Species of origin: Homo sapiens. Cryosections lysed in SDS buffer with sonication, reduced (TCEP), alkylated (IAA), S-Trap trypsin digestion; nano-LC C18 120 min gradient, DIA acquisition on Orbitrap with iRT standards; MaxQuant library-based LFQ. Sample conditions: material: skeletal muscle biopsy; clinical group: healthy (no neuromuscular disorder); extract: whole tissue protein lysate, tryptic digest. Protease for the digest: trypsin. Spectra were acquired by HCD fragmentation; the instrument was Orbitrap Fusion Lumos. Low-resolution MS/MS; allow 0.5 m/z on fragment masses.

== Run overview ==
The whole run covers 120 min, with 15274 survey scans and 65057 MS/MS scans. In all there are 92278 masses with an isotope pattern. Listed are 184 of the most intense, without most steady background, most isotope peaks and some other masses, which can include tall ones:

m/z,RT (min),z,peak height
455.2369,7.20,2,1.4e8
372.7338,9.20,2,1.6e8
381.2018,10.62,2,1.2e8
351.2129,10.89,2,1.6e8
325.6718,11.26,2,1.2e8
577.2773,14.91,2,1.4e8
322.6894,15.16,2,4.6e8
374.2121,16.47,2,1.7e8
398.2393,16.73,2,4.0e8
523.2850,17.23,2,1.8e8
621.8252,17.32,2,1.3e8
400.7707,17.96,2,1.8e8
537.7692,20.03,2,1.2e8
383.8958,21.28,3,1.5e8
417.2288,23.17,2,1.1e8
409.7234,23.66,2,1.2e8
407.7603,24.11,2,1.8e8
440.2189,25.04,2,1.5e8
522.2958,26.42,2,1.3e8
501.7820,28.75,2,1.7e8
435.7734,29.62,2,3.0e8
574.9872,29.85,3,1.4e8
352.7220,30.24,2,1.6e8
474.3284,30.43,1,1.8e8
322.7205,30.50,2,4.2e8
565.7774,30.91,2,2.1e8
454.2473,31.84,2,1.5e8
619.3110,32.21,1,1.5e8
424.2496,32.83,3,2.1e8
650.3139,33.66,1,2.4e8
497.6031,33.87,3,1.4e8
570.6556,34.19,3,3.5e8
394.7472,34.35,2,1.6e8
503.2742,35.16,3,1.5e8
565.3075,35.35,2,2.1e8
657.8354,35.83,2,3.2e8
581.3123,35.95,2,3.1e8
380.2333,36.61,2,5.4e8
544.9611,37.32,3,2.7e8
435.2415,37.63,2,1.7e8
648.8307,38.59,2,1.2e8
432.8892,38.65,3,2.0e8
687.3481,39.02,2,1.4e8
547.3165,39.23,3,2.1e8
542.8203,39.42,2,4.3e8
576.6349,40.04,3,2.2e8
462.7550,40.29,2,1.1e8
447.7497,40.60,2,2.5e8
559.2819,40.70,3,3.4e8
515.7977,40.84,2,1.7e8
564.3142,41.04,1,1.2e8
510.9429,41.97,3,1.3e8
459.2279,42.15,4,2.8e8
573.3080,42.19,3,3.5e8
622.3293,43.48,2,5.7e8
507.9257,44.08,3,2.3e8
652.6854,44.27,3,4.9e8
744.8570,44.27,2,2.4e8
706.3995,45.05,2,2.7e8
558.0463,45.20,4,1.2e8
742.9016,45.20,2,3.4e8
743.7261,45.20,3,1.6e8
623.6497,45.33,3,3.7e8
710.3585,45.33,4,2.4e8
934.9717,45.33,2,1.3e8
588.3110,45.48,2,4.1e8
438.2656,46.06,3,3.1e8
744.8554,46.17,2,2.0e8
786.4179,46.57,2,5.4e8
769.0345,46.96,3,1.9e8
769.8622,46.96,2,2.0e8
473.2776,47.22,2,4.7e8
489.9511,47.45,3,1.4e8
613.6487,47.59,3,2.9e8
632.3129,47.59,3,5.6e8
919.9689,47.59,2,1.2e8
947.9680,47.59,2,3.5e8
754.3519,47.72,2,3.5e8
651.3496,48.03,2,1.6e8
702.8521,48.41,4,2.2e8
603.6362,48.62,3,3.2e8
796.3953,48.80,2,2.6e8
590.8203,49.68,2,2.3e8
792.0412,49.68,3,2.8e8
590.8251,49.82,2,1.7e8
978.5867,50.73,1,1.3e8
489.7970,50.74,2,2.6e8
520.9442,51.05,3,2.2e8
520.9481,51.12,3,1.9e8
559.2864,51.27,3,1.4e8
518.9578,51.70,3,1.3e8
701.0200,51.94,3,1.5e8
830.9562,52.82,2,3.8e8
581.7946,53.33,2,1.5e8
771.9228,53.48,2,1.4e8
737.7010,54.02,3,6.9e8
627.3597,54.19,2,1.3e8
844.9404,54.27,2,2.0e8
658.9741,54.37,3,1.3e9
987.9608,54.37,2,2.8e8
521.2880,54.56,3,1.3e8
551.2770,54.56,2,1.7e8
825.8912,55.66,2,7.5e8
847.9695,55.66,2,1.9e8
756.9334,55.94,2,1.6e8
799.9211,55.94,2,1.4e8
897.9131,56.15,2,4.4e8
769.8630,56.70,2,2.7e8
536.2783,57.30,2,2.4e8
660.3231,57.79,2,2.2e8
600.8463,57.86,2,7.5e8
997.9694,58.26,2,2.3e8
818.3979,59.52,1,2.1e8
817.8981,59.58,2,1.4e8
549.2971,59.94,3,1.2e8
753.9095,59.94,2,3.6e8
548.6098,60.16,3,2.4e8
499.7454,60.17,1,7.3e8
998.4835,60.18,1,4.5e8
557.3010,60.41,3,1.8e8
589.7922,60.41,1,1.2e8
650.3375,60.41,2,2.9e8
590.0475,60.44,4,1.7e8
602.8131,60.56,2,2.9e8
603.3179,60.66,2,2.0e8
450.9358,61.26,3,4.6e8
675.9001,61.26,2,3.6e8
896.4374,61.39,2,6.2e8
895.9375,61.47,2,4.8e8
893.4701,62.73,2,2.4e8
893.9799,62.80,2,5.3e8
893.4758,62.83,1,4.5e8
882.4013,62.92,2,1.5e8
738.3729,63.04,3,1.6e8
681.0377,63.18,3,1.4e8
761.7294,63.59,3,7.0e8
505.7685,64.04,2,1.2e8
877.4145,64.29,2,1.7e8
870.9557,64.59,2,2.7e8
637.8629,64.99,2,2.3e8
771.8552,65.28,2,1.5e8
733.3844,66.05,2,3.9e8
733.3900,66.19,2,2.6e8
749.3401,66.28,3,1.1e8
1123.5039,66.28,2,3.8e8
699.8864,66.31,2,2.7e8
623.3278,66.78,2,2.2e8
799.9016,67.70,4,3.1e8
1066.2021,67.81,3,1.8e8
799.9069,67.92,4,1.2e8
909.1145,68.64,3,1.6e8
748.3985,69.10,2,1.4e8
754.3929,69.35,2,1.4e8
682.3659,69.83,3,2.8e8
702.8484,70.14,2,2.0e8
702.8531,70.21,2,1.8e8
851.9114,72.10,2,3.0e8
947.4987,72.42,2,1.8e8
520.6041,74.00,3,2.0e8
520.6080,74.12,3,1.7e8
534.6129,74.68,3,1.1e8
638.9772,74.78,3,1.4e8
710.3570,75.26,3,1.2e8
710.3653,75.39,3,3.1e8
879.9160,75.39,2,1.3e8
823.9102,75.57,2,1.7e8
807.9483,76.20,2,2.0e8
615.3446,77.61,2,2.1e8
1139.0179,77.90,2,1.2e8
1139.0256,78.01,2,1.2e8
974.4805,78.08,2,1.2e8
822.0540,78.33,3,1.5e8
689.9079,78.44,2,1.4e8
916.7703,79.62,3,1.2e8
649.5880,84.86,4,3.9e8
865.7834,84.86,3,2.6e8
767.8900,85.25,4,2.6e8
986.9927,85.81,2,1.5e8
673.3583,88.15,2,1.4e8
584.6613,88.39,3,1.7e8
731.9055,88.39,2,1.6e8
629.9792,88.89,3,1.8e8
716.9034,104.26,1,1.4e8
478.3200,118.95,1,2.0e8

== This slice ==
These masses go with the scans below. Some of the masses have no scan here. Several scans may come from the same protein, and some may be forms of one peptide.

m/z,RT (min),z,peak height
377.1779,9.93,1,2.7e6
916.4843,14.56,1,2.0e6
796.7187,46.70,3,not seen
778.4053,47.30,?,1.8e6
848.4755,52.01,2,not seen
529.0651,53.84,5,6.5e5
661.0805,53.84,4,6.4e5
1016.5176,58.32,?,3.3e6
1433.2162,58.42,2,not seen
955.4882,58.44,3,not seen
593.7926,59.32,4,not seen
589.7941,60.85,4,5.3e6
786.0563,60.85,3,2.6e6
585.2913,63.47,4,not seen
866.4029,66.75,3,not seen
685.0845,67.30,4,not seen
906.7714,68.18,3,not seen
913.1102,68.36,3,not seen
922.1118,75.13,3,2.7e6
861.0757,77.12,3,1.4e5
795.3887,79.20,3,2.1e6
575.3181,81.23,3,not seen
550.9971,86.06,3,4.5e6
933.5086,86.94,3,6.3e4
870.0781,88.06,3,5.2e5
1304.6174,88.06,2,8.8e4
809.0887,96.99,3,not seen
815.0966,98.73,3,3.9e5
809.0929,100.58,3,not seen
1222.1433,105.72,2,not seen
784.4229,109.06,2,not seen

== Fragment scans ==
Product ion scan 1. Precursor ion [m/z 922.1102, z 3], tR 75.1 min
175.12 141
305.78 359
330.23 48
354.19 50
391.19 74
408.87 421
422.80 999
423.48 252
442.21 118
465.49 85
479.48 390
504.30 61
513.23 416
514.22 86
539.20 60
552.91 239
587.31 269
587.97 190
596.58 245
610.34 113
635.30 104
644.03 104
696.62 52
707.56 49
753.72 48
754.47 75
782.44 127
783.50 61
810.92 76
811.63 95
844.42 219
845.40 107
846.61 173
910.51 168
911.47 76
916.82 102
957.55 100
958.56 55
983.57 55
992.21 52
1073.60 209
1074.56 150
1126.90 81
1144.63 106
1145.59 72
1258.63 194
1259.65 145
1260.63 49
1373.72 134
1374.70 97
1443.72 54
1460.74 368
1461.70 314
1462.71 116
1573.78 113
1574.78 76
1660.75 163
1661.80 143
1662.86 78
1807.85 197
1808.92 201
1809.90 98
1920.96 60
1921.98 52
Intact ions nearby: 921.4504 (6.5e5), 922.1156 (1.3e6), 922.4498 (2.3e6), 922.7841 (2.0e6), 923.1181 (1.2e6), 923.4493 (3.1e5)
Match: [Formyl]-RQEAPPHIFSISDNAYQFMLTDR
Certainty: 0.70
From: Myosin-2 (MYH2, Q9UKX2) (or a close relative), if the peptide is right
Fragment matches:
* 175.12 = y1
* 391.19 = y3
* 504.30 = y4
* 635.30 = y5
* 782.44 = y6
* 910.51 = y7
* 1073.60 = y8
* 1144.63 = y9
* 1258.63 = y10
* 1460.74 = y12
* 1573.78 = y13
* 1660.75 = y14
* 1807.85 = y15
* 1920.96 = y16
* 1126.90 = y19 2+
* 442.21 = b3
* 513.23 = b4
* 610.34 = b5
* 305.78 = b5 2+
* 707.56 = b6
* 354.19 = b6 2+
* 844.42 = b7
* 422.80 = b7 2+
* 957.55 = b8
* 479.48 = b8 2+
* 552.91 = b9 2+
* 596.58 = b10 2+
* 696.62 = b12 2+
* 810.92 = b14 2+
* 846.61 = b15 2+
* 992.21 = b17 2+
* 1443.72 = y12-NH3
* 644.03 = b11-H2O 2+
* 1373.72 = y11 or b12-H2O
* 514.22 = b4 isotope
* 783.50 = y6 isotope
* 845.40 = b7 isotope
* 911.47 = y7 isotope
* 958.56 = b8 isotope
* 1074.56 = y8 isotope
* 1145.59 = y9 isotope
* 1259.65 = y10 isotope
* 1461.70 = y12 isotope
* 1574.78 = y13 isotope
* 1661.80 = y14 isotope
* 1808.92 = y15 isotope
* 1921.98 = y16 isotope

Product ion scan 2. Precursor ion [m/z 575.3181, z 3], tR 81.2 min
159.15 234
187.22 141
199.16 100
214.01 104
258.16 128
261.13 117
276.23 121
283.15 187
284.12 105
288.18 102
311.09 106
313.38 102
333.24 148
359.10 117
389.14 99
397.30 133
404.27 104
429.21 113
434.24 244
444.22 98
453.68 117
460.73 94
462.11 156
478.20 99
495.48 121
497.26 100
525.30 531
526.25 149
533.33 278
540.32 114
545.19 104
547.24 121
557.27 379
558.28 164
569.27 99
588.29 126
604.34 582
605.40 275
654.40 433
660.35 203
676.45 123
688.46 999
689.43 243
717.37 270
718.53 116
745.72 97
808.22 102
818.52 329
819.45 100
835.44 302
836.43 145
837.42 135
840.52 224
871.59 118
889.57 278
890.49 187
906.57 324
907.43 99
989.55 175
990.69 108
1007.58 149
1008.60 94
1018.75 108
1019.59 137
Match: [Formyl]-RVIQYFATIAVTGEK
Certainty: 0.85
From: Myosin-2 (MYH2, Q9UKX2) (or a close relative)
Fragment matches:
* 276.23 = y2
* 333.24 = y3
* 434.24 = y4
* 533.33 = y5
* 604.34 = y6
* 717.37 = y7
* 818.52 = y8
* 889.57 = y9
* 397.30 = b3
* 199.16 = b3 2+
* 525.30 = b4
* 688.46 = b5
* 835.44 = b6
* 906.57 = b7
* 1007.58 = b8
* 258.16 = y2-H2O
* 1019.59 = y10-NH3
* 989.55 = b8-H2O
* 495.48 = b8-H2O 2+
* 526.25 = b4 isotope
* 605.40 = y6 isotope
* 689.43 = b5 isotope
* 718.53 = y7 isotope
* 819.45 = y8 isotope
* 836.43 = b6 isotope
* 890.49 = y9 isotope
* 907.43 = b7 isotope
* 990.69 = b8-H2O isotope
* 1008.60 = b8 isotope

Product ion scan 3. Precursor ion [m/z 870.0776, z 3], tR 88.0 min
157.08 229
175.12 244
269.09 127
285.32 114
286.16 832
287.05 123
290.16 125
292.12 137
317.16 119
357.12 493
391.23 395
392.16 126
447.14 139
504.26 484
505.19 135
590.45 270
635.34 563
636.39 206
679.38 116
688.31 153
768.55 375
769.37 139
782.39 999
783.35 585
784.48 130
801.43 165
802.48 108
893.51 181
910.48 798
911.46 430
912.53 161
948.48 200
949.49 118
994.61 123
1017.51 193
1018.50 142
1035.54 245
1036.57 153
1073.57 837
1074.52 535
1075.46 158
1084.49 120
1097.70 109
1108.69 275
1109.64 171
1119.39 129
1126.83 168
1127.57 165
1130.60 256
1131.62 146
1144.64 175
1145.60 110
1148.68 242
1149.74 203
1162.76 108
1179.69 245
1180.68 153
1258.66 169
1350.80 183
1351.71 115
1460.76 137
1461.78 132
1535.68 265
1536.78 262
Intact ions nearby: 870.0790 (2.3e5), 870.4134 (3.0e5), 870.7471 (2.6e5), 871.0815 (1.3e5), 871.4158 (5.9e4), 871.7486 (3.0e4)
Match: [Formyl]-QEAPPHIFSISDNAYQFMLTDR
Certainty: 0.85
From: Myosin-2 (MYH2, Q9UKX2) (or a close relative)
Fragment matches:
* 175.12 = y1
* 290.16 = y2
* 391.23 = y3
* 504.26 = y4
* 635.34 = y5
* 782.39 = y6
* 910.48 = y7
* 1073.57 = y8
* 1144.64 = y9
* 1258.66 = y10
* 1460.76 = y12
* 1126.83 = y19 2+
* 157.08 = b1
* 286.16 = b2
* 357.12 = b3
* 688.31 = b6
* 801.43 = b7
* 948.48 = b8
* 1035.54 = b9
* 1148.68 = b10
* 1350.80 = b12
* 1535.68 = b14
* 768.55 = b14 2+
* 893.51 = y7-NH3
* 1127.57 = y9-NH3
* 269.09 = b2-NH3
* 1017.51 = b9-H2O
* 1130.60 = b10-H2O
* 392.16 = y3 isotope
* 505.19 = y4 isotope
* 636.39 = y5 isotope
* 783.35 = y6 isotope
* 802.48 = b7 isotope
* 911.46 = y7 isotope
* 949.49 = b8 isotope
* 1036.57 = b9 isotope
* 1074.52 = y8 isotope
* 1131.62 = b10-H2O isotope
* 1145.60 = y9 isotope
* 1149.74 = b10 isotope
* 1351.71 = b12 isotope
* 1461.78 = y12 isotope
* 1536.78 = b14 isotope

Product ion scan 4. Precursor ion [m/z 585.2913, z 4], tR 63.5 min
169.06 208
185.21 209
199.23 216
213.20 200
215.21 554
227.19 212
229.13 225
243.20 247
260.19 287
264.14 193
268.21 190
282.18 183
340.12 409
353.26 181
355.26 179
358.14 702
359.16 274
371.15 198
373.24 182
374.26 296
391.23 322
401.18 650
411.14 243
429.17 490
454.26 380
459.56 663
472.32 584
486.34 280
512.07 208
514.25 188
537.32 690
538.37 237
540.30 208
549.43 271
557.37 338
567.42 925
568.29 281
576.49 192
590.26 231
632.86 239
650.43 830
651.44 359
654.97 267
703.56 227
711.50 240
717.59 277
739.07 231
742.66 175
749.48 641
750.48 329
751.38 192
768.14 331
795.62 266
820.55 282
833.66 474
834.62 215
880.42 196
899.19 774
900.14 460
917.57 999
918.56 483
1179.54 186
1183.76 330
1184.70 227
Match: IED[Dehydrated]MAMMTHLHEPAVLYNLK
Certainty: 0.70
Not ruled out: IE[Dehydrated]DMAMMTHLHEPAVLYNLK, 0.10
From: Myosin-2 (MYH2, Q9UKX2) (or a close relative), if the peptide is right
Fragment matches (first sequence):
* 260.19 = y2
* 374.26 = y3
* 537.32 = y4
* 650.43 = y5
* 749.48 = y6
* 820.55 = y7
* 917.57 = y8
* 459.56 = y8 2+
* 1183.76 = y10
* 717.59 = y12 2+
* 768.14 = y13 2+
* 833.66 = y14 2+
* 899.19 = y15 2+
* 742.66 = y19 3+
* 243.20 = b2
* 340.12 = b3
* 711.50 = b12 2+
* 795.62 = b14 2+
* 215.21 = a2
* 514.25 = a5
* 538.37 = y4 isotope
* 651.44 = y5 isotope
* 750.48 = y6 isotope
* 918.56 = y8 isotope
* 1184.70 = y10 isotope

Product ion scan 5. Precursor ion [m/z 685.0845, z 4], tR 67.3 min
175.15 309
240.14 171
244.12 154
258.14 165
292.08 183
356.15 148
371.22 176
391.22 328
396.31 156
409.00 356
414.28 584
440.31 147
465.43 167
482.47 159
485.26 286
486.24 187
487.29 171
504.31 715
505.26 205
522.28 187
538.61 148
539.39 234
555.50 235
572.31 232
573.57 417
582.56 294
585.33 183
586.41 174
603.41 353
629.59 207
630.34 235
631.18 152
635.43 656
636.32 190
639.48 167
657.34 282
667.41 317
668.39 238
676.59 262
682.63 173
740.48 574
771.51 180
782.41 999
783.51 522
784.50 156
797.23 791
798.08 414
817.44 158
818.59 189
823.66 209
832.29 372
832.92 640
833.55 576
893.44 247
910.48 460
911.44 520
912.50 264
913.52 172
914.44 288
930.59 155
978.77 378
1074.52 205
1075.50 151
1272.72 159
Match: RQ[Deamidated]EAPPHIFSISDNAYQFMLTDR
Certainty: 0.35
From: Myosin-2 (MYH2, Q9UKX2) (or a close relative), if the peptide is right
Fragment matches:
* 175.15 = y1
* 391.22 = y3
* 504.31 = y4
* 635.43 = y5
* 782.41 = y6
* 910.48 = y7
* 292.08 = b5 2+
* 817.44 = b7
* 930.59 = b8
* 539.39 = b9 2+
* 639.48 = b11 2+
* 740.48 = b13 2+
* 797.23 = b14 2+
* 832.92 = b15 2+
* 914.44 = b16 2+
* 978.77 = b17 2+
* 893.44 = y7-NH3
* 258.14 = a2
* 505.26 = y4 isotope
* 636.32 = y5 isotope
* 783.51 = y6 isotope

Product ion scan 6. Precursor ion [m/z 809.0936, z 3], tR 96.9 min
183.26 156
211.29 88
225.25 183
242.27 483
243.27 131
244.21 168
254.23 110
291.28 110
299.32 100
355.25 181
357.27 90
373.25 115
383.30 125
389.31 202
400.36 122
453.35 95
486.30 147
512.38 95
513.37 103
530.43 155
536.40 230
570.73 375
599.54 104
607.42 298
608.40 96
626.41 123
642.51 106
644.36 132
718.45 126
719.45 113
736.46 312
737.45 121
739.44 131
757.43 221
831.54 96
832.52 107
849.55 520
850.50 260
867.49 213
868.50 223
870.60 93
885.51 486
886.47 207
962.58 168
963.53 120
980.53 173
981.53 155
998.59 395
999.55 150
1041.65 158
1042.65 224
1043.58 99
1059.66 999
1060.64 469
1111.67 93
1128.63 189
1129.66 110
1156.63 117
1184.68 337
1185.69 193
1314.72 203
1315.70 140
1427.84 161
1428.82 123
Match: IQGTLEDQIISAN[Ammonia-loss]PLLEAFGNAK
Certainty: 0.75
From: Myosin-2 (MYH2, Q9UKX2), if the peptide is right
Fragment matches:
* 389.31 = y4
* 536.40 = y5
* 607.42 = y6
* 736.46 = y7
* 849.55 = y8
* 962.58 = y9
* 1059.66 = y10
* 530.43 = y10 2+
* 1314.72 = y13
* 1427.84 = y14
* 242.27 = b2
* 299.32 = b3
* 400.36 = b4
* 513.37 = b5
* 642.51 = b6
* 757.43 = b7
* 885.51 = b8
* 998.59 = b9
* 1111.67 = b10
* 718.45 = y7-H2O
* 831.54 = y8-H2O
* 832.52 = y8-NH3
* 1041.65 = y10-H2O
* 1042.65 = y10-NH3
* 225.25 = b2-NH3
* 383.30 = b4-NH3
* 739.44 = b7-H2O
* 867.49 = b8-H2O
* 868.50 = b8-NH3
* 980.53 = b9-H2O
* 626.41 = b12-H2O 2+
* 1156.63 = y11 or y22 2+
* 608.40 = y6 isotope
* 737.45 = y7 isotope
* 850.50 = y8 isotope
* 886.47 = b8 isotope
* 963.53 = y9 isotope
* 999.55 = b9 isotope
* 1043.58 = y10-NH3 isotope
* 1060.64 = y10 isotope
* 1315.70 = y13 isotope
* 1428.82 = y14 isotope

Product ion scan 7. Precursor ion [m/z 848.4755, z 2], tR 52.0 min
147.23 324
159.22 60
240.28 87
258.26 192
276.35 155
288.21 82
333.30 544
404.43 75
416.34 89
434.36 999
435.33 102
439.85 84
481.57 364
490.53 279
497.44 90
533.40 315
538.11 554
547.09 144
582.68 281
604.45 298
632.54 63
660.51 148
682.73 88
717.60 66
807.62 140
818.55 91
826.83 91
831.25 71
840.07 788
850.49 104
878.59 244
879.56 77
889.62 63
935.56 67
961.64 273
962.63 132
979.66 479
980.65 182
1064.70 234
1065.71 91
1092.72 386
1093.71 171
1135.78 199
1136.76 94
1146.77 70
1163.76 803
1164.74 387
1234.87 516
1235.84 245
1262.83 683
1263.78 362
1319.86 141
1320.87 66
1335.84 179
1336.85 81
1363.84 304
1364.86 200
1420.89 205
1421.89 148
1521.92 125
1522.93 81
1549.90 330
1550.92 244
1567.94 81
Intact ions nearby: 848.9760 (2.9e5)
Compared with scan 2, this peptide measures about 28.00 Da lighter. The peaks in common include scan 2's y2, y3, y4, y5, y6, y7, y8 and y9. Shifted by that mass: scan 2's b4 to 497.44, b5 to 660.51, b6 to 807.62, b7 to 878.59, b8 to 979.66.
Match: RVIQYFATIAVTGEK
Certainty: 0.99
From: Myosin-2 (MYH2, Q9UKX2) (or a close relative)
Fragment matches:
* 147.23 = y1
* 276.35 = y2
* 333.30 = y3
* 434.36 = y4
* 533.40 = y5
* 604.45 = y6
* 717.60 = y7
* 818.55 = y8
* 889.62 = y9
* 497.44 = b4
* 660.51 = b5
* 807.62 = b6
* 878.59 = b7
* 439.85 = b7 2+
* 979.66 = b8
* 490.53 = b8 2+
* 1092.72 = b9
* 547.09 = b9 2+
* 1163.76 = b10
* 582.68 = b10 2+
* 1262.83 = b11
* 1363.84 = b12
* 682.73 = b12 2+
* 1420.89 = b13
* 1549.90 = b14
* 258.26 = y2-H2O
* 416.34 = y4-H2O
* 961.64 = b8-H2O
* 1146.77 = b10-NH3
* 632.54 = a5
* 1064.70 = a9
* 1135.78 = a10
* 1335.84 = a12
* 1521.92 = y14-H2O or a14
* 435.33 = y4 isotope
* 879.56 = b7 isotope
* 980.65 = b8 isotope
* 1093.71 = b9 isotope
* 1164.74 = b10 isotope
* 1263.78 = b11 isotope
* 1364.86 = b12 isotope
* 1421.89 = b13 isotope
* 1550.92 = b14 isotope

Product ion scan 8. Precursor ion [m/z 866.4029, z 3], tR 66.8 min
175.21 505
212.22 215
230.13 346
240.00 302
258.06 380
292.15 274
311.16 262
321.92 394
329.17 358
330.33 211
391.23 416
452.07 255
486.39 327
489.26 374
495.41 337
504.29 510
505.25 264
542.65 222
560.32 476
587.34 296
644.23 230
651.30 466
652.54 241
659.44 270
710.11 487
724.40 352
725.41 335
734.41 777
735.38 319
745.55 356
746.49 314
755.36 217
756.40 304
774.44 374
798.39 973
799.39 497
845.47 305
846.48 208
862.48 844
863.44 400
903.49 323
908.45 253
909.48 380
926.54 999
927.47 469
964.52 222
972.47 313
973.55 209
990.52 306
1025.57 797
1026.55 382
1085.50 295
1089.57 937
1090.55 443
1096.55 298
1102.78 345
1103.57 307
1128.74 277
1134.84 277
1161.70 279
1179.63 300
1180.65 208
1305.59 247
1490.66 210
Match: QEAPPHIFSISDNAYQ[Deamidated]FM[Oxidation]LTDR
Certainty: 0.35
Not ruled out: QEAPPHIFSISDN[Deamidated]AYQFM[Oxidation]LTDR, 0.30; QEAPPHIFSISDNAYQFM[Oxidation]LTDR at M+1, 0.20
From: Myosin-2 (MYH2, Q9UKX2) (or a close relative)
Fragment matches (first sequence):
* 175.21 = y1
* 391.23 = y3
* 504.29 = y4
* 651.30 = y5
* 798.39 = y6
* 927.47 = y7
* 1090.55 = y8
* 1134.84 = y19 2+
* 258.06 = b2
* 329.17 = b3
* 311.16 = b3-H2O
* 755.36 = b7-H2O
* 903.49 = b8-NH3
* 990.52 = b9-NH3
* 1305.59 = b12-NH3
* 230.13 = a2
* 1161.70 = y20-H2O 2+ or y9
* 799.39 = y6 isotope

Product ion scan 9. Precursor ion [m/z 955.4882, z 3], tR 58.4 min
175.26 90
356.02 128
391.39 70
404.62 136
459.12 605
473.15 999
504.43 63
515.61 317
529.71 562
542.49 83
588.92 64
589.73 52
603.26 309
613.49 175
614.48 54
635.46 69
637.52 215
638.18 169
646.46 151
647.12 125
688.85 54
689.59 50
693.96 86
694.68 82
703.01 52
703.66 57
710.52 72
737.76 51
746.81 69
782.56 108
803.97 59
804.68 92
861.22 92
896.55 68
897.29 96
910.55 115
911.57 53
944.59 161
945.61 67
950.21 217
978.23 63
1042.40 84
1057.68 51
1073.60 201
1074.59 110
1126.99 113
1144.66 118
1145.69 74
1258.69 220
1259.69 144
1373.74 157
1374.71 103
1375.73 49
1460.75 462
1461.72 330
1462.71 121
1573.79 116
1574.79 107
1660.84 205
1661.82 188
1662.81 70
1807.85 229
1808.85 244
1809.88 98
Relative to scan 3, the neutral mass is about 256.23 Da heavier. The peaks in common include that scan's y5, y6, y7, y8, y9, y10, y12 and y19 2+. Moved by the same mass, divided by the ion's charge: scan 3's b2 to 542.49 (b4 here), b3 to 613.49 (b5 here), b6 to 944.59 (b8 here), b7 to 1057.68 (b9 here), b14 2+ to 896.55 (b16 2+ here).
Match: KRQEAPPHIFSISDNAYQFMLTDR
Certainty: 0.90
From: Myosin-2 (MYH2, Q9UKX2) (or a close relative)
Fragment matches:
* 175.26 = y1
* 391.39 = y3
* 504.43 = y4
* 635.46 = y5
* 782.56 = y6
* 910.55 = y7
* 1073.60 = y8
* 1144.66 = y9
* 1258.69 = y10
* 1373.74 = y11
* 1460.75 = y12
* 1573.79 = y13
* 1660.84 = y14
* 1807.85 = y15
* 1126.99 = y19 2+
* 542.49 = b4
* 613.49 = b5
* 710.52 = b6
* 356.02 = b6 2+
* 404.62 = b7 2+
* 944.59 = b8
* 473.15 = b8 2+
* 1057.68 = b9
* 529.71 = b9 2+
* 603.26 = b10 2+
* 646.46 = b11 2+
* 703.01 = b12 2+
* 746.81 = b13 2+
* 803.97 = b14 2+
* 861.22 = b15 2+
* 896.55 = b16 2+
* 978.23 = b17 2+
* 1042.40 = b18 2+
* 693.96 = b12-H2O 2+
* 614.48 = b5 isotope
* 911.57 = y7 isotope
* 945.61 = b8 isotope
* 1074.59 = y8 isotope
* 1145.69 = y9 isotope
* 1259.69 = y10 isotope
* 1374.71 = y11 isotope
* 1461.72 = y12 isotope
* 1574.79 = y13 isotope
* 1661.82 = y14 isotope
* 1808.85 = y15 isotope

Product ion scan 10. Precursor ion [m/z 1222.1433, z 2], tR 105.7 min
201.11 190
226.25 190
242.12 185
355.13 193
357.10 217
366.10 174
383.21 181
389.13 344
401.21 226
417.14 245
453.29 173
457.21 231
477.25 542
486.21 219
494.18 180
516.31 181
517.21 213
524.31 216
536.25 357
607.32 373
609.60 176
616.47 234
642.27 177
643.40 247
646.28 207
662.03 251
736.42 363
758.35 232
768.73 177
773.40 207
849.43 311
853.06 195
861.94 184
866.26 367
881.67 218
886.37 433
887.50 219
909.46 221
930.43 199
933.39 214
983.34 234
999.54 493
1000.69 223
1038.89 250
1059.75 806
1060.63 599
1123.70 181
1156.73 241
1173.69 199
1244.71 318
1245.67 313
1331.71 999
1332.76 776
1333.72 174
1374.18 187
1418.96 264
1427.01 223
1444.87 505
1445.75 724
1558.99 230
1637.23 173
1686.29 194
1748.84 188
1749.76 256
Match: IQ[Deamidated]GTLEDQIISANPLLEAFGNAK
Certainty: 0.80
From: Myosin-2 (MYH2, Q9UKX2), if the peptide is right
Fragment matches:
* 389.13 = y4
* 536.25 = y5
* 607.32 = y6
* 736.42 = y7
* 849.43 = y8
* 1059.75 = y10
* 1173.69 = y11
* 1244.71 = y12
* 1331.71 = y13
* 1444.87 = y14
* 401.21 = b4
* 643.40 = b6
* 758.35 = b7
* 886.37 = b8
* 999.54 = b9
* 201.11 = y2-NH3
* 226.25 = b2-NH3
* 383.21 = b4-H2O
* 1156.73 = y22-H2O 2+ or y11-NH3
* 887.50 = b8 isotope
* 1000.69 = b9 isotope
* 1060.63 = y10 isotope
* 1245.67 = y12 isotope
* 1332.76 = y13 isotope

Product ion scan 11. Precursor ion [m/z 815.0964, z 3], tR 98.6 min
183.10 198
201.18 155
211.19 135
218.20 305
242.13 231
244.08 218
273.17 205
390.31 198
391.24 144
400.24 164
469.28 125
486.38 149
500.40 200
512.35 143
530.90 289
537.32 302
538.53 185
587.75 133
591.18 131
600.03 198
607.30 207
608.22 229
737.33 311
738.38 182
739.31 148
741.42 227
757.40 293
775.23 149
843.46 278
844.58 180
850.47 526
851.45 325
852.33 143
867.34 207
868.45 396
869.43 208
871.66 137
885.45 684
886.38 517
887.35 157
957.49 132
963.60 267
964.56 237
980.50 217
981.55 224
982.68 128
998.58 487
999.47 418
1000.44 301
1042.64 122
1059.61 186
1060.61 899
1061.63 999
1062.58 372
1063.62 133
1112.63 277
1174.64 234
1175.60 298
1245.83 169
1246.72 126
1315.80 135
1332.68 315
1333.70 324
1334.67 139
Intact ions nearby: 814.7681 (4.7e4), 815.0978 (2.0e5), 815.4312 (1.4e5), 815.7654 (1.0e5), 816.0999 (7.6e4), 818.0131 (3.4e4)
Match: IQGTLEDQIISANPLLEAFGN[Deamidated]AK
Certainty: 0.98
From: Myosin-2 (MYH2, Q9UKX2)
Fragment matches:
* 218.20 = y2
* 390.31 = y4
* 537.32 = y5
* 608.22 = y6
* 737.33 = y7
* 850.47 = y8
* 963.60 = y9
* 1060.61 = y10
* 530.90 = y10 2+
* 1174.64 = y11
* 587.75 = y11 2+
* 1332.68 = y13
* 242.13 = b2
* 400.24 = b4
* 757.40 = b7
* 885.45 = b8
* 998.58 = b9
* 600.03 = b11 2+
* 201.18 = y2-NH3
* 1042.64 = y10-H2O
* 868.45 = b8-NH3
* 980.50 = b9-H2O
* 981.55 = b9-NH3
* 738.38 = y7 isotope
* 851.45 = y8 isotope
* 869.43 = b8-NH3 isotope
* 982.68 = b9-NH3 isotope
* 1333.70 = y13 isotope

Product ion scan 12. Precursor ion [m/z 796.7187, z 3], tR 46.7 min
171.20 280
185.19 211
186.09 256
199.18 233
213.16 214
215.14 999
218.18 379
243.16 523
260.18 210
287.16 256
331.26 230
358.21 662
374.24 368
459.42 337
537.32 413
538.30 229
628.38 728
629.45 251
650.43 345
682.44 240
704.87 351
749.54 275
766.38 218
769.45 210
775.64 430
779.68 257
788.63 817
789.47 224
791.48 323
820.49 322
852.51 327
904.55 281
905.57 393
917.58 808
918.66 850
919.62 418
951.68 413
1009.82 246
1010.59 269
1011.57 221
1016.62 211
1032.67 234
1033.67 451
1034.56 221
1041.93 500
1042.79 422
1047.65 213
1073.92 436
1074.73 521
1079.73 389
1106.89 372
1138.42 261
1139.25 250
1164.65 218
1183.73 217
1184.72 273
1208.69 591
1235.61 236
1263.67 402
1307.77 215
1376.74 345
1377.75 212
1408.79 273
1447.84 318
Match: IEDMAM[Oxidation]M[Oxidation]THLHEPAVLYNLK
Certainty: 0.45
Not ruled out: IEDM[Oxidation]AM[Oxidation]MTHLHEPAVLYNLK, 0.30; IEDM[Oxidation]AMM[Oxidation]THLHEPAVLYNLK, 0.20
From: Myosin-2 (MYH2, Q9UKX2) (or a close relative)
Fragment matches (first sequence):
* 260.18 = y2
* 374.24 = y3
* 537.32 = y4
* 650.43 = y5
* 749.54 = y6
* 820.49 = y7
* 917.58 = y8
* 459.42 = y8 2+
* 1183.73 = y10
* 1073.92 = y18 2+
* 1138.42 = y19 2+
* 243.16 = b2
* 358.21 = b3
* 215.14 = a2

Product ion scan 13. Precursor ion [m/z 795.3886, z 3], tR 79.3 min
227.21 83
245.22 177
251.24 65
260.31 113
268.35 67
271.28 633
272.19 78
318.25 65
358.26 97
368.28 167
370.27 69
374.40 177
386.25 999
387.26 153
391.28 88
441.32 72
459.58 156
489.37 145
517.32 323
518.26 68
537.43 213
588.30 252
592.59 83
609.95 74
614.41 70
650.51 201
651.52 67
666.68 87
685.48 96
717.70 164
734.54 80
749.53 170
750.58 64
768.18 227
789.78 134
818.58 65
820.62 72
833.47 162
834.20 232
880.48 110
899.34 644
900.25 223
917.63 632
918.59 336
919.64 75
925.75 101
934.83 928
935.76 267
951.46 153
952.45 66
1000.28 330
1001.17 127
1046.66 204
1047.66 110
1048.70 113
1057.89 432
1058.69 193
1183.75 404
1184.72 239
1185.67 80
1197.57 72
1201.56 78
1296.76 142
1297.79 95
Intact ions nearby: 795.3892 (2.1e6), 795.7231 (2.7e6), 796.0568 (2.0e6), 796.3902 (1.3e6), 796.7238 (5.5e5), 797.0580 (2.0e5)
Match: [Formyl]-IEDMAMMTHLHEPAVLYNLK
Certainty: 0.90
From: Myosin-2 (MYH2, Q9UKX2) (or a close relative)
Fragment matches:
* 260.31 = y2
* 374.40 = y3
* 537.43 = y4
* 650.51 = y5
* 749.53 = y6
* 820.62 = y7
* 917.63 = y8
* 459.58 = y8 2+
* 1046.66 = y9
* 1183.75 = y10
* 1296.76 = y11
* 717.70 = y12 2+
* 768.18 = y13 2+
* 833.47 = y14 2+
* 899.34 = y15 2+
* 934.83 = y16 2+
* 1000.28 = y17 2+
* 1057.89 = y18 2+
* 271.28 = b2
* 386.25 = b3
* 517.32 = b4
* 588.30 = b5
* 951.46 = b8
* 1201.56 = b10
* 734.54 = b12 2+
* 818.58 = b14 2+
* 925.75 = y16-H2O 2+
* 1048.70 = y18-H2O 2+
* 368.28 = b3-H2O
* 358.26 = a3
* 592.59 = y10 2+ or b10-H2O 2+
* 789.78 = parent-H2O 3+
* 387.26 = b3 isotope
* 518.26 = b4 isotope
* 651.52 = y5 isotope
* 750.58 = y6 isotope
* 918.59 = y8 isotope
* 952.45 = b8 isotope
* 1047.66 = y9 isotope
* 1184.72 = y10 isotope
* 1297.79 = y11 isotope

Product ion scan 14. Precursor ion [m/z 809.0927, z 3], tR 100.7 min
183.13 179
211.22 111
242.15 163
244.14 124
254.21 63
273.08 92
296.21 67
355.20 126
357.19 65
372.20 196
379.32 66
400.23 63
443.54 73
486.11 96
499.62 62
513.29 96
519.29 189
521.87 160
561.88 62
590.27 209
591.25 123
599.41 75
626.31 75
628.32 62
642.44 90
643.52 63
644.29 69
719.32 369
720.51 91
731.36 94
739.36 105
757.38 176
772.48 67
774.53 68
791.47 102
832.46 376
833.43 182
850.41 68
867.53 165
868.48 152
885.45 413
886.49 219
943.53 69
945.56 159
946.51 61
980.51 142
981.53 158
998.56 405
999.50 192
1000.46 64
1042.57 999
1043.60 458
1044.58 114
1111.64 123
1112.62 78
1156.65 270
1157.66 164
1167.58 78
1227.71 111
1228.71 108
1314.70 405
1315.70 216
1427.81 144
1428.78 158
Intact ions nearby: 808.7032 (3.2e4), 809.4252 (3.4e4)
Relative to scan 11, this peptide measures about 18.01 Da lighter. Recurring here: scan 11's b2, b4, b7, b8 and b9. Moved by the same mass: that scan's y4 to 372.20, y5 to 519.29, y6 to 590.27, y7 to 719.32, y8 to 832.46.
Match: IQGTLEDQIISANPLLEAFGN[Ammonia-loss]AK
Certainty: 0.65
From: Myosin-2 (MYH2, Q9UKX2), if the peptide is right
Fragment matches:
* 372.20 = y4
* 519.29 = y5
* 590.27 = y6
* 719.32 = y7
* 832.46 = y8
* 945.56 = y9
* 1042.57 = y10
* 521.87 = y10 2+
* 1227.71 = y12
* 1314.70 = y13
* 1427.81 = y14
* 242.15 = b2
* 400.23 = b4
* 513.29 = b5
* 642.44 = b6
* 757.38 = b7
* 379.32 = b7 2+
* 885.45 = b8
* 998.56 = b9
* 1111.64 = b10
* 355.20 = y4-NH3
* 739.36 = b7-H2O
* 867.53 = b8-H2O
* 980.51 = b9-H2O
* 981.53 = b9-NH3
* 626.31 = b12-H2O 2+
* 1156.65 = y11 or y22 2+
* 720.51 = y7 isotope
* 833.43 = y8 isotope
* 886.49 = b8 isotope
* 946.51 = y9 isotope
* 999.50 = b9 isotope
* 1043.60 = y10 isotope
* 1112.62 = b10 isotope
* 1228.71 = y12 isotope
* 1315.70 = y13 isotope
* 1428.78 = y14 isotope

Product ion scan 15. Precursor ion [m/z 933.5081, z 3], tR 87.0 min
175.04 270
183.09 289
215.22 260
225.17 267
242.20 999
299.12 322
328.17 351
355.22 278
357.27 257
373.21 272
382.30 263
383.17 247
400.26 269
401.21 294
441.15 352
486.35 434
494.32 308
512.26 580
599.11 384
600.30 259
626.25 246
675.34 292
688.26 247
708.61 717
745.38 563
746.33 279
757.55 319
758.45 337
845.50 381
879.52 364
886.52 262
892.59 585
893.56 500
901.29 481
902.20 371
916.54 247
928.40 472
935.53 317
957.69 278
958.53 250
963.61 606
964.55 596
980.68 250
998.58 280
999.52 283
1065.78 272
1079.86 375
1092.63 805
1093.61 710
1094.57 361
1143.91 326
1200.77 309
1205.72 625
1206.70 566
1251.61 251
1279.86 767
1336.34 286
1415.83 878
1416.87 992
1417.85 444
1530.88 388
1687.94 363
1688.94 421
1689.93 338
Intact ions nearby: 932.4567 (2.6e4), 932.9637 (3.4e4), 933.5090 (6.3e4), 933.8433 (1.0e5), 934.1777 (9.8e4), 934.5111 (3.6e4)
Compared with scan 11, the neutral mass is about 355.24 Da heavier. Recurring here: that scan's b2, b4, b7 and b9. Moved by the same mass: that scan's y4 to 745.38 (y7 here), y5 to 892.59 (y8 here), y6 to 963.61 (y9 here), y7 to 1092.63 (y10 here), y8 to 1205.72 (y11 here).
Match: IQGTLEDQIISANPLLEAFGNAKTVR
Certainty: 0.99
From: Myosin-2 (MYH2, Q9UKX2)
Fragment matches:
* 175.04 = y1
* 688.26 = y6
* 745.38 = y7
* 373.21 = y7 2+
* 892.59 = y8
* 963.61 = y9
* 1092.63 = y10
* 1205.72 = y11
* 1415.83 = y13
* 708.61 = y13 2+
* 1687.94 = y16
* 901.29 = y17 2+
* 957.69 = y18 2+
* 1143.91 = y21 2+
* 242.20 = b2
* 299.12 = b3
* 400.26 = b4
* 757.55 = b7
* 998.58 = b9
* 357.27 = y3-H2O
* 225.17 = b2-NH3
* 382.30 = b4-H2O
* 1251.61 = b12-H2O
* 746.33 = y7 isotope
* 1206.70 = y11 isotope

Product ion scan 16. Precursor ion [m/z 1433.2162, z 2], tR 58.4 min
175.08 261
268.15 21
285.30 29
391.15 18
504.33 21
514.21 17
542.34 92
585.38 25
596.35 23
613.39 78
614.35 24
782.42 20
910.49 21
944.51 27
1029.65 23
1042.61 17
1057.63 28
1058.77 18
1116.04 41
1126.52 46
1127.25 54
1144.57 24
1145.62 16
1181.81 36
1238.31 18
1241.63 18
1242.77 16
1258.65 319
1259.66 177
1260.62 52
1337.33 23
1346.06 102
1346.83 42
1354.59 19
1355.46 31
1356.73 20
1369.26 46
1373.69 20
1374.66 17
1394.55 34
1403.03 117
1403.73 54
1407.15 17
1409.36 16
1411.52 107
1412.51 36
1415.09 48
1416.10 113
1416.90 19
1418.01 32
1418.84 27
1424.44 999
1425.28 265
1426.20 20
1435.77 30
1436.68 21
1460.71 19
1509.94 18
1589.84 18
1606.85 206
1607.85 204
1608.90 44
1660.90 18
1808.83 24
Match: KRQEAPPHIFSISDNAYQFMLTDR at M+1
Certainty: 0.90
Not ruled out: KRQEAPPHIFSISDN[Deamidated]AYQFMLTDR, 0.05
From: Myosin-2 (MYH2, Q9UKX2) (or a close relative)
Fragment matches (first sequence):
* 175.08 = y1
* 391.15 = y3
* 504.33 = y4
* 782.42 = y6
* 910.49 = y7
* 1144.57 = y9
* 1258.65 = y10
* 1373.69 = y11
* 285.30 = b2
* 542.34 = b4
* 613.39 = b5
* 944.51 = b8
* 1057.63 = b9
* 1606.85 = b14
* 1346.06 = b23 2+
* 1241.63 = y10-NH3
* 1356.73 = y11-NH3
* 268.15 = b2-NH3
* 596.35 = b5-NH3
* 1589.84 = b14-NH3
* 585.38 = a5
* 614.35 = b5 isotope
* 1058.77 = b9 isotope
* 1145.62 = y9 isotope
* 1242.77 = y10-NH3 isotope
* 1259.66 = y10 isotope
* 1374.66 = y11 isotope
* 1607.85 = b14 isotope

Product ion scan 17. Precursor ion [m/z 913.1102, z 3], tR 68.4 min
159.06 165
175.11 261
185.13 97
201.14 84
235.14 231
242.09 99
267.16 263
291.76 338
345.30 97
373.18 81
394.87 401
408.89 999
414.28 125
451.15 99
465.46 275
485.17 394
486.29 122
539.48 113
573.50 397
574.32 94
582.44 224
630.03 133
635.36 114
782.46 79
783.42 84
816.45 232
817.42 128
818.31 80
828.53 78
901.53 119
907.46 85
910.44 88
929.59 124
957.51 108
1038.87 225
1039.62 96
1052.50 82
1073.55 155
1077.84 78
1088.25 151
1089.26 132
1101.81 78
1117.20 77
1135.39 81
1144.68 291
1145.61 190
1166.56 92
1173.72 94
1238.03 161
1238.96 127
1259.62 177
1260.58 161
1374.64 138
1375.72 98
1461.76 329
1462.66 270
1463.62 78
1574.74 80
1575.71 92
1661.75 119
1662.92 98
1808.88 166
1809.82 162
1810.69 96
Compared with scan 9, this peptide measures about 127.13 Da lighter. Shared peaks include scan 9's y1, y5, y6, y7, y8 and y9.
Match: RQEAPPHIFSISDN[Deamidated]AYQFMLTDR
Certainty: 0.95
From: Myosin-2 (MYH2, Q9UKX2) (or a close relative)
Fragment matches:
* 175.11 = y1
* 635.36 = y5
* 782.46 = y6
* 910.44 = y7
* 1073.55 = y8
* 1144.68 = y9
* 1259.62 = y10
* 1374.64 = y11
* 1461.76 = y12
* 1574.74 = y13
* 1661.75 = y14
* 1808.88 = y15
* 414.28 = b3
* 485.17 = b4
* 291.76 = b5 2+
* 816.45 = b7
* 408.89 = b7 2+
* 929.59 = b8
* 465.46 = b8 2+
* 1052.50 = b18 2+
* 783.42 = b20 3+
* 373.18 = y3-H2O
* 267.16 = b2-H2O
* 630.03 = b11-H2O 2+
* 901.53 = a8
* 582.44 = b10 2+ or b5
* 907.46 = parent-H2O 3+
* 817.42 = b7 isotope
* 1260.58 = y10 isotope
* 1375.72 = y11 isotope
* 1462.66 = y12 isotope
* 1662.92 = y14 isotope
* 1809.82 = y15 isotope

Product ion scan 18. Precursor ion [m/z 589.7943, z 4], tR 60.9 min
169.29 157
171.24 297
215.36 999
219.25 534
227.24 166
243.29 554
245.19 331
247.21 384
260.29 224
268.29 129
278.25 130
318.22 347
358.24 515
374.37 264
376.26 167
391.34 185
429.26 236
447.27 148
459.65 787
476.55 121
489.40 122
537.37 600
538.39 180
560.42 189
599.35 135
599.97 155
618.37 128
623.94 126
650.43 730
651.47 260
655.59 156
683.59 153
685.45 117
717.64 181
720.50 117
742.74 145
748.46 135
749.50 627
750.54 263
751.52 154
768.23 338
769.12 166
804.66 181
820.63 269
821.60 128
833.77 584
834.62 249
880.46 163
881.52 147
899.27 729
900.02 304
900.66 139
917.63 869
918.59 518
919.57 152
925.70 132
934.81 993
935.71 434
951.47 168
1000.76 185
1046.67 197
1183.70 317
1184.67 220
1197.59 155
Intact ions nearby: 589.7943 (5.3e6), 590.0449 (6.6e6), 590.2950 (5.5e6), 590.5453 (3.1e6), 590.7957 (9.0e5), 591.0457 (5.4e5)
Relative to scan 13, this peptide measures about 28.00 Da lighter. The peaks in common include scan 13's y8, y9, y10, y12 2+, y13 2+, y14 2+, y15 2+ and y16 2+. Moved by the same mass, divided by the ion's charge: that scan's b2 to 243.29, b3 to 358.24, b4 to 489.40, b5 to 560.42, b12 2+ to 720.50.
Match: IEDMAMMTHLHEPAVLYNLK
Certainty: 0.99
From: Myosin-2 (MYH2, Q9UKX2) (or a close relative)
Fragment matches:
* 260.29 = y2
* 374.37 = y3
* 537.37 = y4
* 650.43 = y5
* 749.50 = y6
* 820.63 = y7
* 917.63 = y8
* 1046.67 = y9
* 1183.70 = y10
* 717.64 = y12 2+
* 768.23 = y13 2+
* 833.77 = y14 2+
* 899.27 = y15 2+
* 599.97 = y15 3+
* 934.81 = y16 2+
* 748.46 = y19 3+
* 243.29 = b2
* 358.24 = b3
* 489.40 = b4
* 560.42 = b5
* 720.50 = b12 2+
* 804.66 = b14 2+
* 925.70 = y16-H2O 2+
* 215.36 = a2
* 538.39 = y4 isotope
* 651.47 = y5 isotope
* 750.54 = y6 isotope
* 821.60 = y7 isotope
* 918.59 = y8 isotope
* 1184.67 = y10 isotope

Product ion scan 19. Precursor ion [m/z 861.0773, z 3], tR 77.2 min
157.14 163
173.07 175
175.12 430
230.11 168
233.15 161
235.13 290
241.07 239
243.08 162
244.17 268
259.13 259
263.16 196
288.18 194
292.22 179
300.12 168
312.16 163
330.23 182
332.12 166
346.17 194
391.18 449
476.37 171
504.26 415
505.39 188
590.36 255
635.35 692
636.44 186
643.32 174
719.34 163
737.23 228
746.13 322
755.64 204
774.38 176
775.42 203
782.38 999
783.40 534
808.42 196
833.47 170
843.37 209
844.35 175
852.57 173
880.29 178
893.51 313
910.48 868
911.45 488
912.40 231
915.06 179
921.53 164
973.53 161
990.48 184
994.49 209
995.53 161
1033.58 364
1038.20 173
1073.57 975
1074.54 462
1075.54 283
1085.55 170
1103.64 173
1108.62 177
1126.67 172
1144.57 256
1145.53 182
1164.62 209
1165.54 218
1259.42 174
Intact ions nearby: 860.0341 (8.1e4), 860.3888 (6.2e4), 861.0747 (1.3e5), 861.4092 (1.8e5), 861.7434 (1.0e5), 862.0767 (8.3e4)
Compared with scan 17, the neutral mass is about 156.10 Da lighter. The peaks in common include scan 17's y1, y5, y6, y7, y8 and y9.
Match: Q[Deamidated]EAPPHIFSISDNAYQFMLTDR
Certainty: 0.98
From: Myosin-2 (MYH2, Q9UKX2) (or a close relative)
Fragment matches:
* 175.12 = y1
* 391.18 = y3
* 504.26 = y4
* 635.35 = y5
* 782.38 = y6
* 910.48 = y7
* 1073.57 = y8
* 1144.57 = y9
* 1126.67 = y19 2+
* 775.42 = y20 3+
* 259.13 = b2
* 330.23 = b3
* 774.38 = b7
* 921.53 = b8
* 157.14 = y1-H2O
* 241.07 = b2-H2O
* 312.16 = b3-H2O
* 643.32 = b6-H2O
* 990.48 = b9-H2O
* 1103.64 = b10-H2O
* 719.34 = b13 2+ or y18 3+
* 893.51 = a8 or y7-NH3
* 505.39 = y4 isotope
* 636.44 = y5 isotope
* 783.40 = y6 isotope
* 911.45 = y7 isotope
* 1074.54 = y8 isotope
* 1145.53 = y9 isotope

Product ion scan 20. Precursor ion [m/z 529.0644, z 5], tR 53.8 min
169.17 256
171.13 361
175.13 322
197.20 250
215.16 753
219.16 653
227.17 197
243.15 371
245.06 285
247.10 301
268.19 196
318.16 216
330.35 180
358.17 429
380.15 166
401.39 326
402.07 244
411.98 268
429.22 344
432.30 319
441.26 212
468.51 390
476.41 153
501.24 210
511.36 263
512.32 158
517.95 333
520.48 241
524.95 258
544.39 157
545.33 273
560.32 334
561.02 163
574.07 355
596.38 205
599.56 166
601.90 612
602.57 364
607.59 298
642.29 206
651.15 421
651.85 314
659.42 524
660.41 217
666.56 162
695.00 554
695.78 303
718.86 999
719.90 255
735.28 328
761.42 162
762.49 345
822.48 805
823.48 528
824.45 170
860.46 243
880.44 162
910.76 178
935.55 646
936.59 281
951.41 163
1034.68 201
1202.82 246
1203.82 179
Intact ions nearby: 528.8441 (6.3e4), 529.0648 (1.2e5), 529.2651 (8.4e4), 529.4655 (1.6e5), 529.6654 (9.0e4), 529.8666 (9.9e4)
Compared with scan 18, this peptide measures about 285.14 Da heavier. Recurring here: scan 18's b2, b3 and b5. Shifted by that mass: that scan's y2 to 545.33 (y4 here), y3 to 659.42 (y5 here), y4 to 822.48 (y6 here), y5 to 935.55 (y7 here), y6 to 1034.68 (y8 here).
Match: IEDMAMMTHLHEPAVLYNLKER
Certainty: 0.99
From: Myosin-2 (MYH2, Q9UKX2) (or a close relative)
Fragment matches:
* 175.13 = y1
* 432.30 = y3
* 545.33 = y4
* 659.42 = y5
* 330.35 = y5 2+
* 822.48 = y6
* 935.55 = y7
* 468.51 = y7 2+
* 1034.68 = y8
* 517.95 = y8 2+
* 1202.82 = y10
* 601.90 = y10 2+
* 666.56 = y11 2+
* 735.28 = y12 2+
* 860.46 = y14 2+
* 574.07 = y14 3+
* 651.15 = y16 3+
* 695.00 = y17 3+
* 243.15 = b2
* 358.17 = b3
* 560.32 = b5
* 642.29 = y5-NH3
* 215.16 = a2
* 411.98 = y6 2+ or b7 2+
* 607.59 = y15 3+ or b16 3+
* 910.76 = y15 2+ or b16 2+
* 660.41 = y5 isotope
* 823.48 = y6 isotope
* 936.59 = y7 isotope
* 1203.82 = y10 isotope

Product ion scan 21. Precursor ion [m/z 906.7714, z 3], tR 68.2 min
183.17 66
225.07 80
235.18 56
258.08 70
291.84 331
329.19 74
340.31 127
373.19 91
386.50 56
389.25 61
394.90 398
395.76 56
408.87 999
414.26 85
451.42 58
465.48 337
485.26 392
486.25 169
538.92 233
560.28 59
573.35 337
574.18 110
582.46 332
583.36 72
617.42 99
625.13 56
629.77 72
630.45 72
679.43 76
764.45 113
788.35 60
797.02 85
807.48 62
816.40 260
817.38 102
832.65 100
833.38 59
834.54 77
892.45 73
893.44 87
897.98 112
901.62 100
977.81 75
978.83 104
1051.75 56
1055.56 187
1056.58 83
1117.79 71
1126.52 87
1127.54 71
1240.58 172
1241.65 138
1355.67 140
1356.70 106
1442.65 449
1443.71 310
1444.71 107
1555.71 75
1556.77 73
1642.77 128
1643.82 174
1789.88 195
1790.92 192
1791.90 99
Relative to scan 17, this peptide measures about 19.02 Da lighter. The peaks in common include that scan's b3, b4, b5 2+, b7, b7 2+ and b8 2+. Shifted by that mass: scan 17's y10 to 1240.58, y11 to 1355.67, y12 to 1442.65, y13 to 1555.71, y14 to 1642.77.
Match: RQEAPPHIFSISDNAYQFMLTD[Dehydrated]R
Certainty: 0.55
Not ruled out: RQEAPPHIFSISDNAYQFMLT[Dehydrated]DR, 0.30
From: Myosin-2 (MYH2, Q9UKX2) (or a close relative)
Fragment matches (first sequence):
* 373.19 = y3
* 486.25 = y4
* 617.42 = y5
* 764.45 = y6
* 892.45 = y7
* 1055.56 = y8
* 1126.52 = y9
* 1240.58 = y10
* 1355.67 = y11
* 1442.65 = y12
* 1555.71 = y13
* 1642.77 = y14
* 1789.88 = y15
* 1117.79 = y19 2+
* 414.26 = b3
* 485.26 = b4
* 291.84 = b5 2+
* 679.43 = b6
* 340.31 = b6 2+
* 816.40 = b7
* 408.87 = b7 2+
* 465.48 = b8 2+
* 538.92 = b9 2+
* 797.02 = b14 2+
* 832.65 = b15 2+
* 1051.75 = b18 2+
* 573.35 = b10-H2O 2+
* 629.77 = b11-H2O 2+
* 901.62 = a8
* 582.46 = b10 2+ or b5
* 817.38 = b7 isotope
* 1056.58 = y8 isotope
* 1127.54 = y9 isotope
* 1241.65 = y10 isotope
* 1356.70 = y11 isotope
* 1443.71 = y12 isotope
* 1556.77 = y13 isotope
* 1790.92 = y15 isotope

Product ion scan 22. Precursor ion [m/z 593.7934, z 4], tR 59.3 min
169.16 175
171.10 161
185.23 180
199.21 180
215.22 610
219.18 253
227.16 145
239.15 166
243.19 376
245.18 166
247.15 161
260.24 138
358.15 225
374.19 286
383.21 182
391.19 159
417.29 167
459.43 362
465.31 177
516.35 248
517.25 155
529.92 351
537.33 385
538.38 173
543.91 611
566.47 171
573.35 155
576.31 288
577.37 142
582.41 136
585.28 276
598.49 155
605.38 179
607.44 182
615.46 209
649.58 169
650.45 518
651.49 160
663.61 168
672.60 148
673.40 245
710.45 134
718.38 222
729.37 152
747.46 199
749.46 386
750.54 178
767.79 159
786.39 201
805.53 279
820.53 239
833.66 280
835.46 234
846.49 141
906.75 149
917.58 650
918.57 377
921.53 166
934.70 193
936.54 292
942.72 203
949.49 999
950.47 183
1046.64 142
Match: IEDMAM[Oxidation]MTHLHEPAVLYNLK
Certainty: 0.40
Not ruled out: IEDM[Oxidation]AMMTHLHEPAVLYNLK, 0.30; IEDMAMM[Oxidation]THLHEPAVLYNLK, 0.25
From: Myosin-2 (MYH2, Q9UKX2) (or a close relative)
Fragment matches (first sequence):
* 260.24 = y2
* 374.19 = y3
* 537.33 = y4
* 650.45 = y5
* 749.46 = y6
* 820.53 = y7
* 917.58 = y8
* 459.43 = y8 2+
* 1046.64 = y9
* 833.66 = y14 2+
* 942.72 = y16 2+
* 243.19 = b2
* 358.15 = b3
* 215.22 = a2
* 538.38 = y4 isotope
* 651.49 = y5 isotope
* 750.54 = y6 isotope

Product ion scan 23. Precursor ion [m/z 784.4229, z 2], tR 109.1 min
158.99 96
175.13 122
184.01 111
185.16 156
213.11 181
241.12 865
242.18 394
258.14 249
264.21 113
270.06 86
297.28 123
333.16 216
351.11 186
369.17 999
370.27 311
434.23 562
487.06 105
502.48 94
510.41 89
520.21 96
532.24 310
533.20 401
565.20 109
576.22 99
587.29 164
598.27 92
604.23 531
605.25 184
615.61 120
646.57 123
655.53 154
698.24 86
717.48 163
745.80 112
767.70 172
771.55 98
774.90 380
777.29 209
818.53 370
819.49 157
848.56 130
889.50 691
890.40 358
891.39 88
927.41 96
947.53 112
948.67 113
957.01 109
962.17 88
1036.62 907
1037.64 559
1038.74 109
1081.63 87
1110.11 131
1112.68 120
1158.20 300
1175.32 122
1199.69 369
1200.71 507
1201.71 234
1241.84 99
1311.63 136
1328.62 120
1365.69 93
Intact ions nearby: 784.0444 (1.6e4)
Against scan 2, this peptide measures about 156.10 Da lighter. Shared peaks include scan 2's y3, y4, y5, y6, y7, y8 and y9. Moved by the same mass: scan 2's b3 to 241.12 (b2 here), b4 to 369.17 (b3 here), b5 to 532.24 (b4 here).
Match: [Formyl]-VIQYFATIAVTGEK
Certainty: 0.80
From: Myosin-2 (MYH2, Q9UKX2) (or a close relative), if the peptide is right
Fragment matches:
* 333.16 = y3
* 434.23 = y4
* 533.20 = y5
* 604.23 = y6
* 717.48 = y7
* 818.53 = y8
* 889.50 = y9
* 1036.62 = y10
* 1199.69 = y11
* 241.12 = b2
* 369.17 = b3
* 532.24 = b4
* 258.14 = y2-H2O
* 587.29 = y6-NH3
* 351.11 = b3-H2O
* 947.53 = b8-NH3
* 213.11 = a2
* 370.27 = b3 isotope
* 605.25 = y6 isotope
* 819.49 = y8 isotope
* 890.40 = y9 isotope
* 1037.64 = y10 isotope

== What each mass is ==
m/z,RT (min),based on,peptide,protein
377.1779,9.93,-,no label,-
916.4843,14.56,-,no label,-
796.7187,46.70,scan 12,IEDMAM[Oxidation]M[Oxidation]THLHEPAVLYNLK (site uncertain),MYH2 (or a close relative)
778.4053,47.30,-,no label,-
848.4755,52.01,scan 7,RVIQYFATIAVTGEK,MYH2 (or a close relative)
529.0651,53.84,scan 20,IEDMAMMTHLHEPAVLYNLKER,MYH2 (or a close relative)
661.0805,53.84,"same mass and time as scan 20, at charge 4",IEDMAMMTHLHEPAVLYNLKER,MYH2 (or a close relative)
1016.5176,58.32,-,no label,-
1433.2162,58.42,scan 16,KRQEAPPHIFSISDNAYQFMLTDR at M+1,MYH2 (or a close relative)
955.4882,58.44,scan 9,KRQEAPPHIFSISDNAYQFMLTDR,MYH2 (or a close relative)
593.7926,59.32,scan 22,IEDMAM[Oxidation]MTHLHEPAVLYNLK (site uncertain),MYH2 (or a close relative)
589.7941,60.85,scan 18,IEDMAMMTHLHEPAVLYNLK,MYH2 (or a close relative)
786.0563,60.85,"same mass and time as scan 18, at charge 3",IEDMAMMTHLHEPAVLYNLK,MYH2 (or a close relative)
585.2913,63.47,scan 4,IED[Dehydrated]MAMMTHLHEPAVLYNLK (uncertain),"MYH2 (or a close relative), if the peptide is right"
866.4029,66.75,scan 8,QEAPPHIFSISDNAYQ[Deamidated]FM[Oxidation]LTDR (modification uncertain),MYH2 (or a close relative)
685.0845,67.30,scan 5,RQ[Deamidated]EAPPHIFSISDNAYQFMLTDR (only a guess),"MYH2 (or a close relative), if the peptide is right"
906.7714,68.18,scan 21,RQEAPPHIFSISDNAYQFMLTD[Dehydrated]R (site uncertain),MYH2 (or a close relative)
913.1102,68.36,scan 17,RQEAPPHIFSISDN[Deamidated]AYQFMLTDR,MYH2 (or a close relative)
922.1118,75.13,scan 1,[Formyl]-RQEAPPHIFSISDNAYQFMLTDR (uncertain),"MYH2 (or a close relative), if the peptide is right"
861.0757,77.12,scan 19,Q[Deamidated]EAPPHIFSISDNAYQFMLTDR,MYH2 (or a close relative)
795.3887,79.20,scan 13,[Formyl]-IEDMAMMTHLHEPAVLYNLK,MYH2 (or a close relative)
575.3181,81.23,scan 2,[Formyl]-RVIQYFATIAVTGEK,MYH2 (or a close relative)
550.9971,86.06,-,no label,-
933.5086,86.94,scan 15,IQGTLEDQIISANPLLEAFGNAKTVR,MYH2
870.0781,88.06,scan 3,[Formyl]-QEAPPHIFSISDNAYQFMLTDR,MYH2 (or a close relative)
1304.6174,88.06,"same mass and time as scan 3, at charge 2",[Formyl]-QEAPPHIFSISDNAYQFMLTDR,MYH2 (or a close relative)
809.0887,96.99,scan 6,IQGTLEDQIISAN[Ammonia-loss]PLLEAFGNAK (uncertain),"MYH2, if the peptide is right"
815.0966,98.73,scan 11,IQGTLEDQIISANPLLEAFGN[Deamidated]AK,MYH2
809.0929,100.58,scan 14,IQGTLEDQIISANPLLEAFGN[Ammonia-loss]AK (uncertain),"MYH2, if the peptide is right"
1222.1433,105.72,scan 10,IQ[Deamidated]GTLEDQIISANPLLEAFGNAK (uncertain),"MYH2, if the peptide is right"
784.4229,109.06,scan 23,[Formyl]-VIQYFATIAVTGEK (uncertain),"MYH2 (or a close relative), if the peptide is right"

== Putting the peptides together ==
- Scans 2, 3, 7, 8, 9, 11, 12, 13, 15, 16, 17, 18, 19, 20, 21 and 22: 8 peptides of Myosin-2 (MYH2, Q9UKX2). These scans cover residues 88-109, 147-170, 191-205 and 215-240 of its 1941 residues. 6 of the peptides could also come from a close relative. Scans 1, 4, 5, 6, 10, 14 and 23 may belong here too.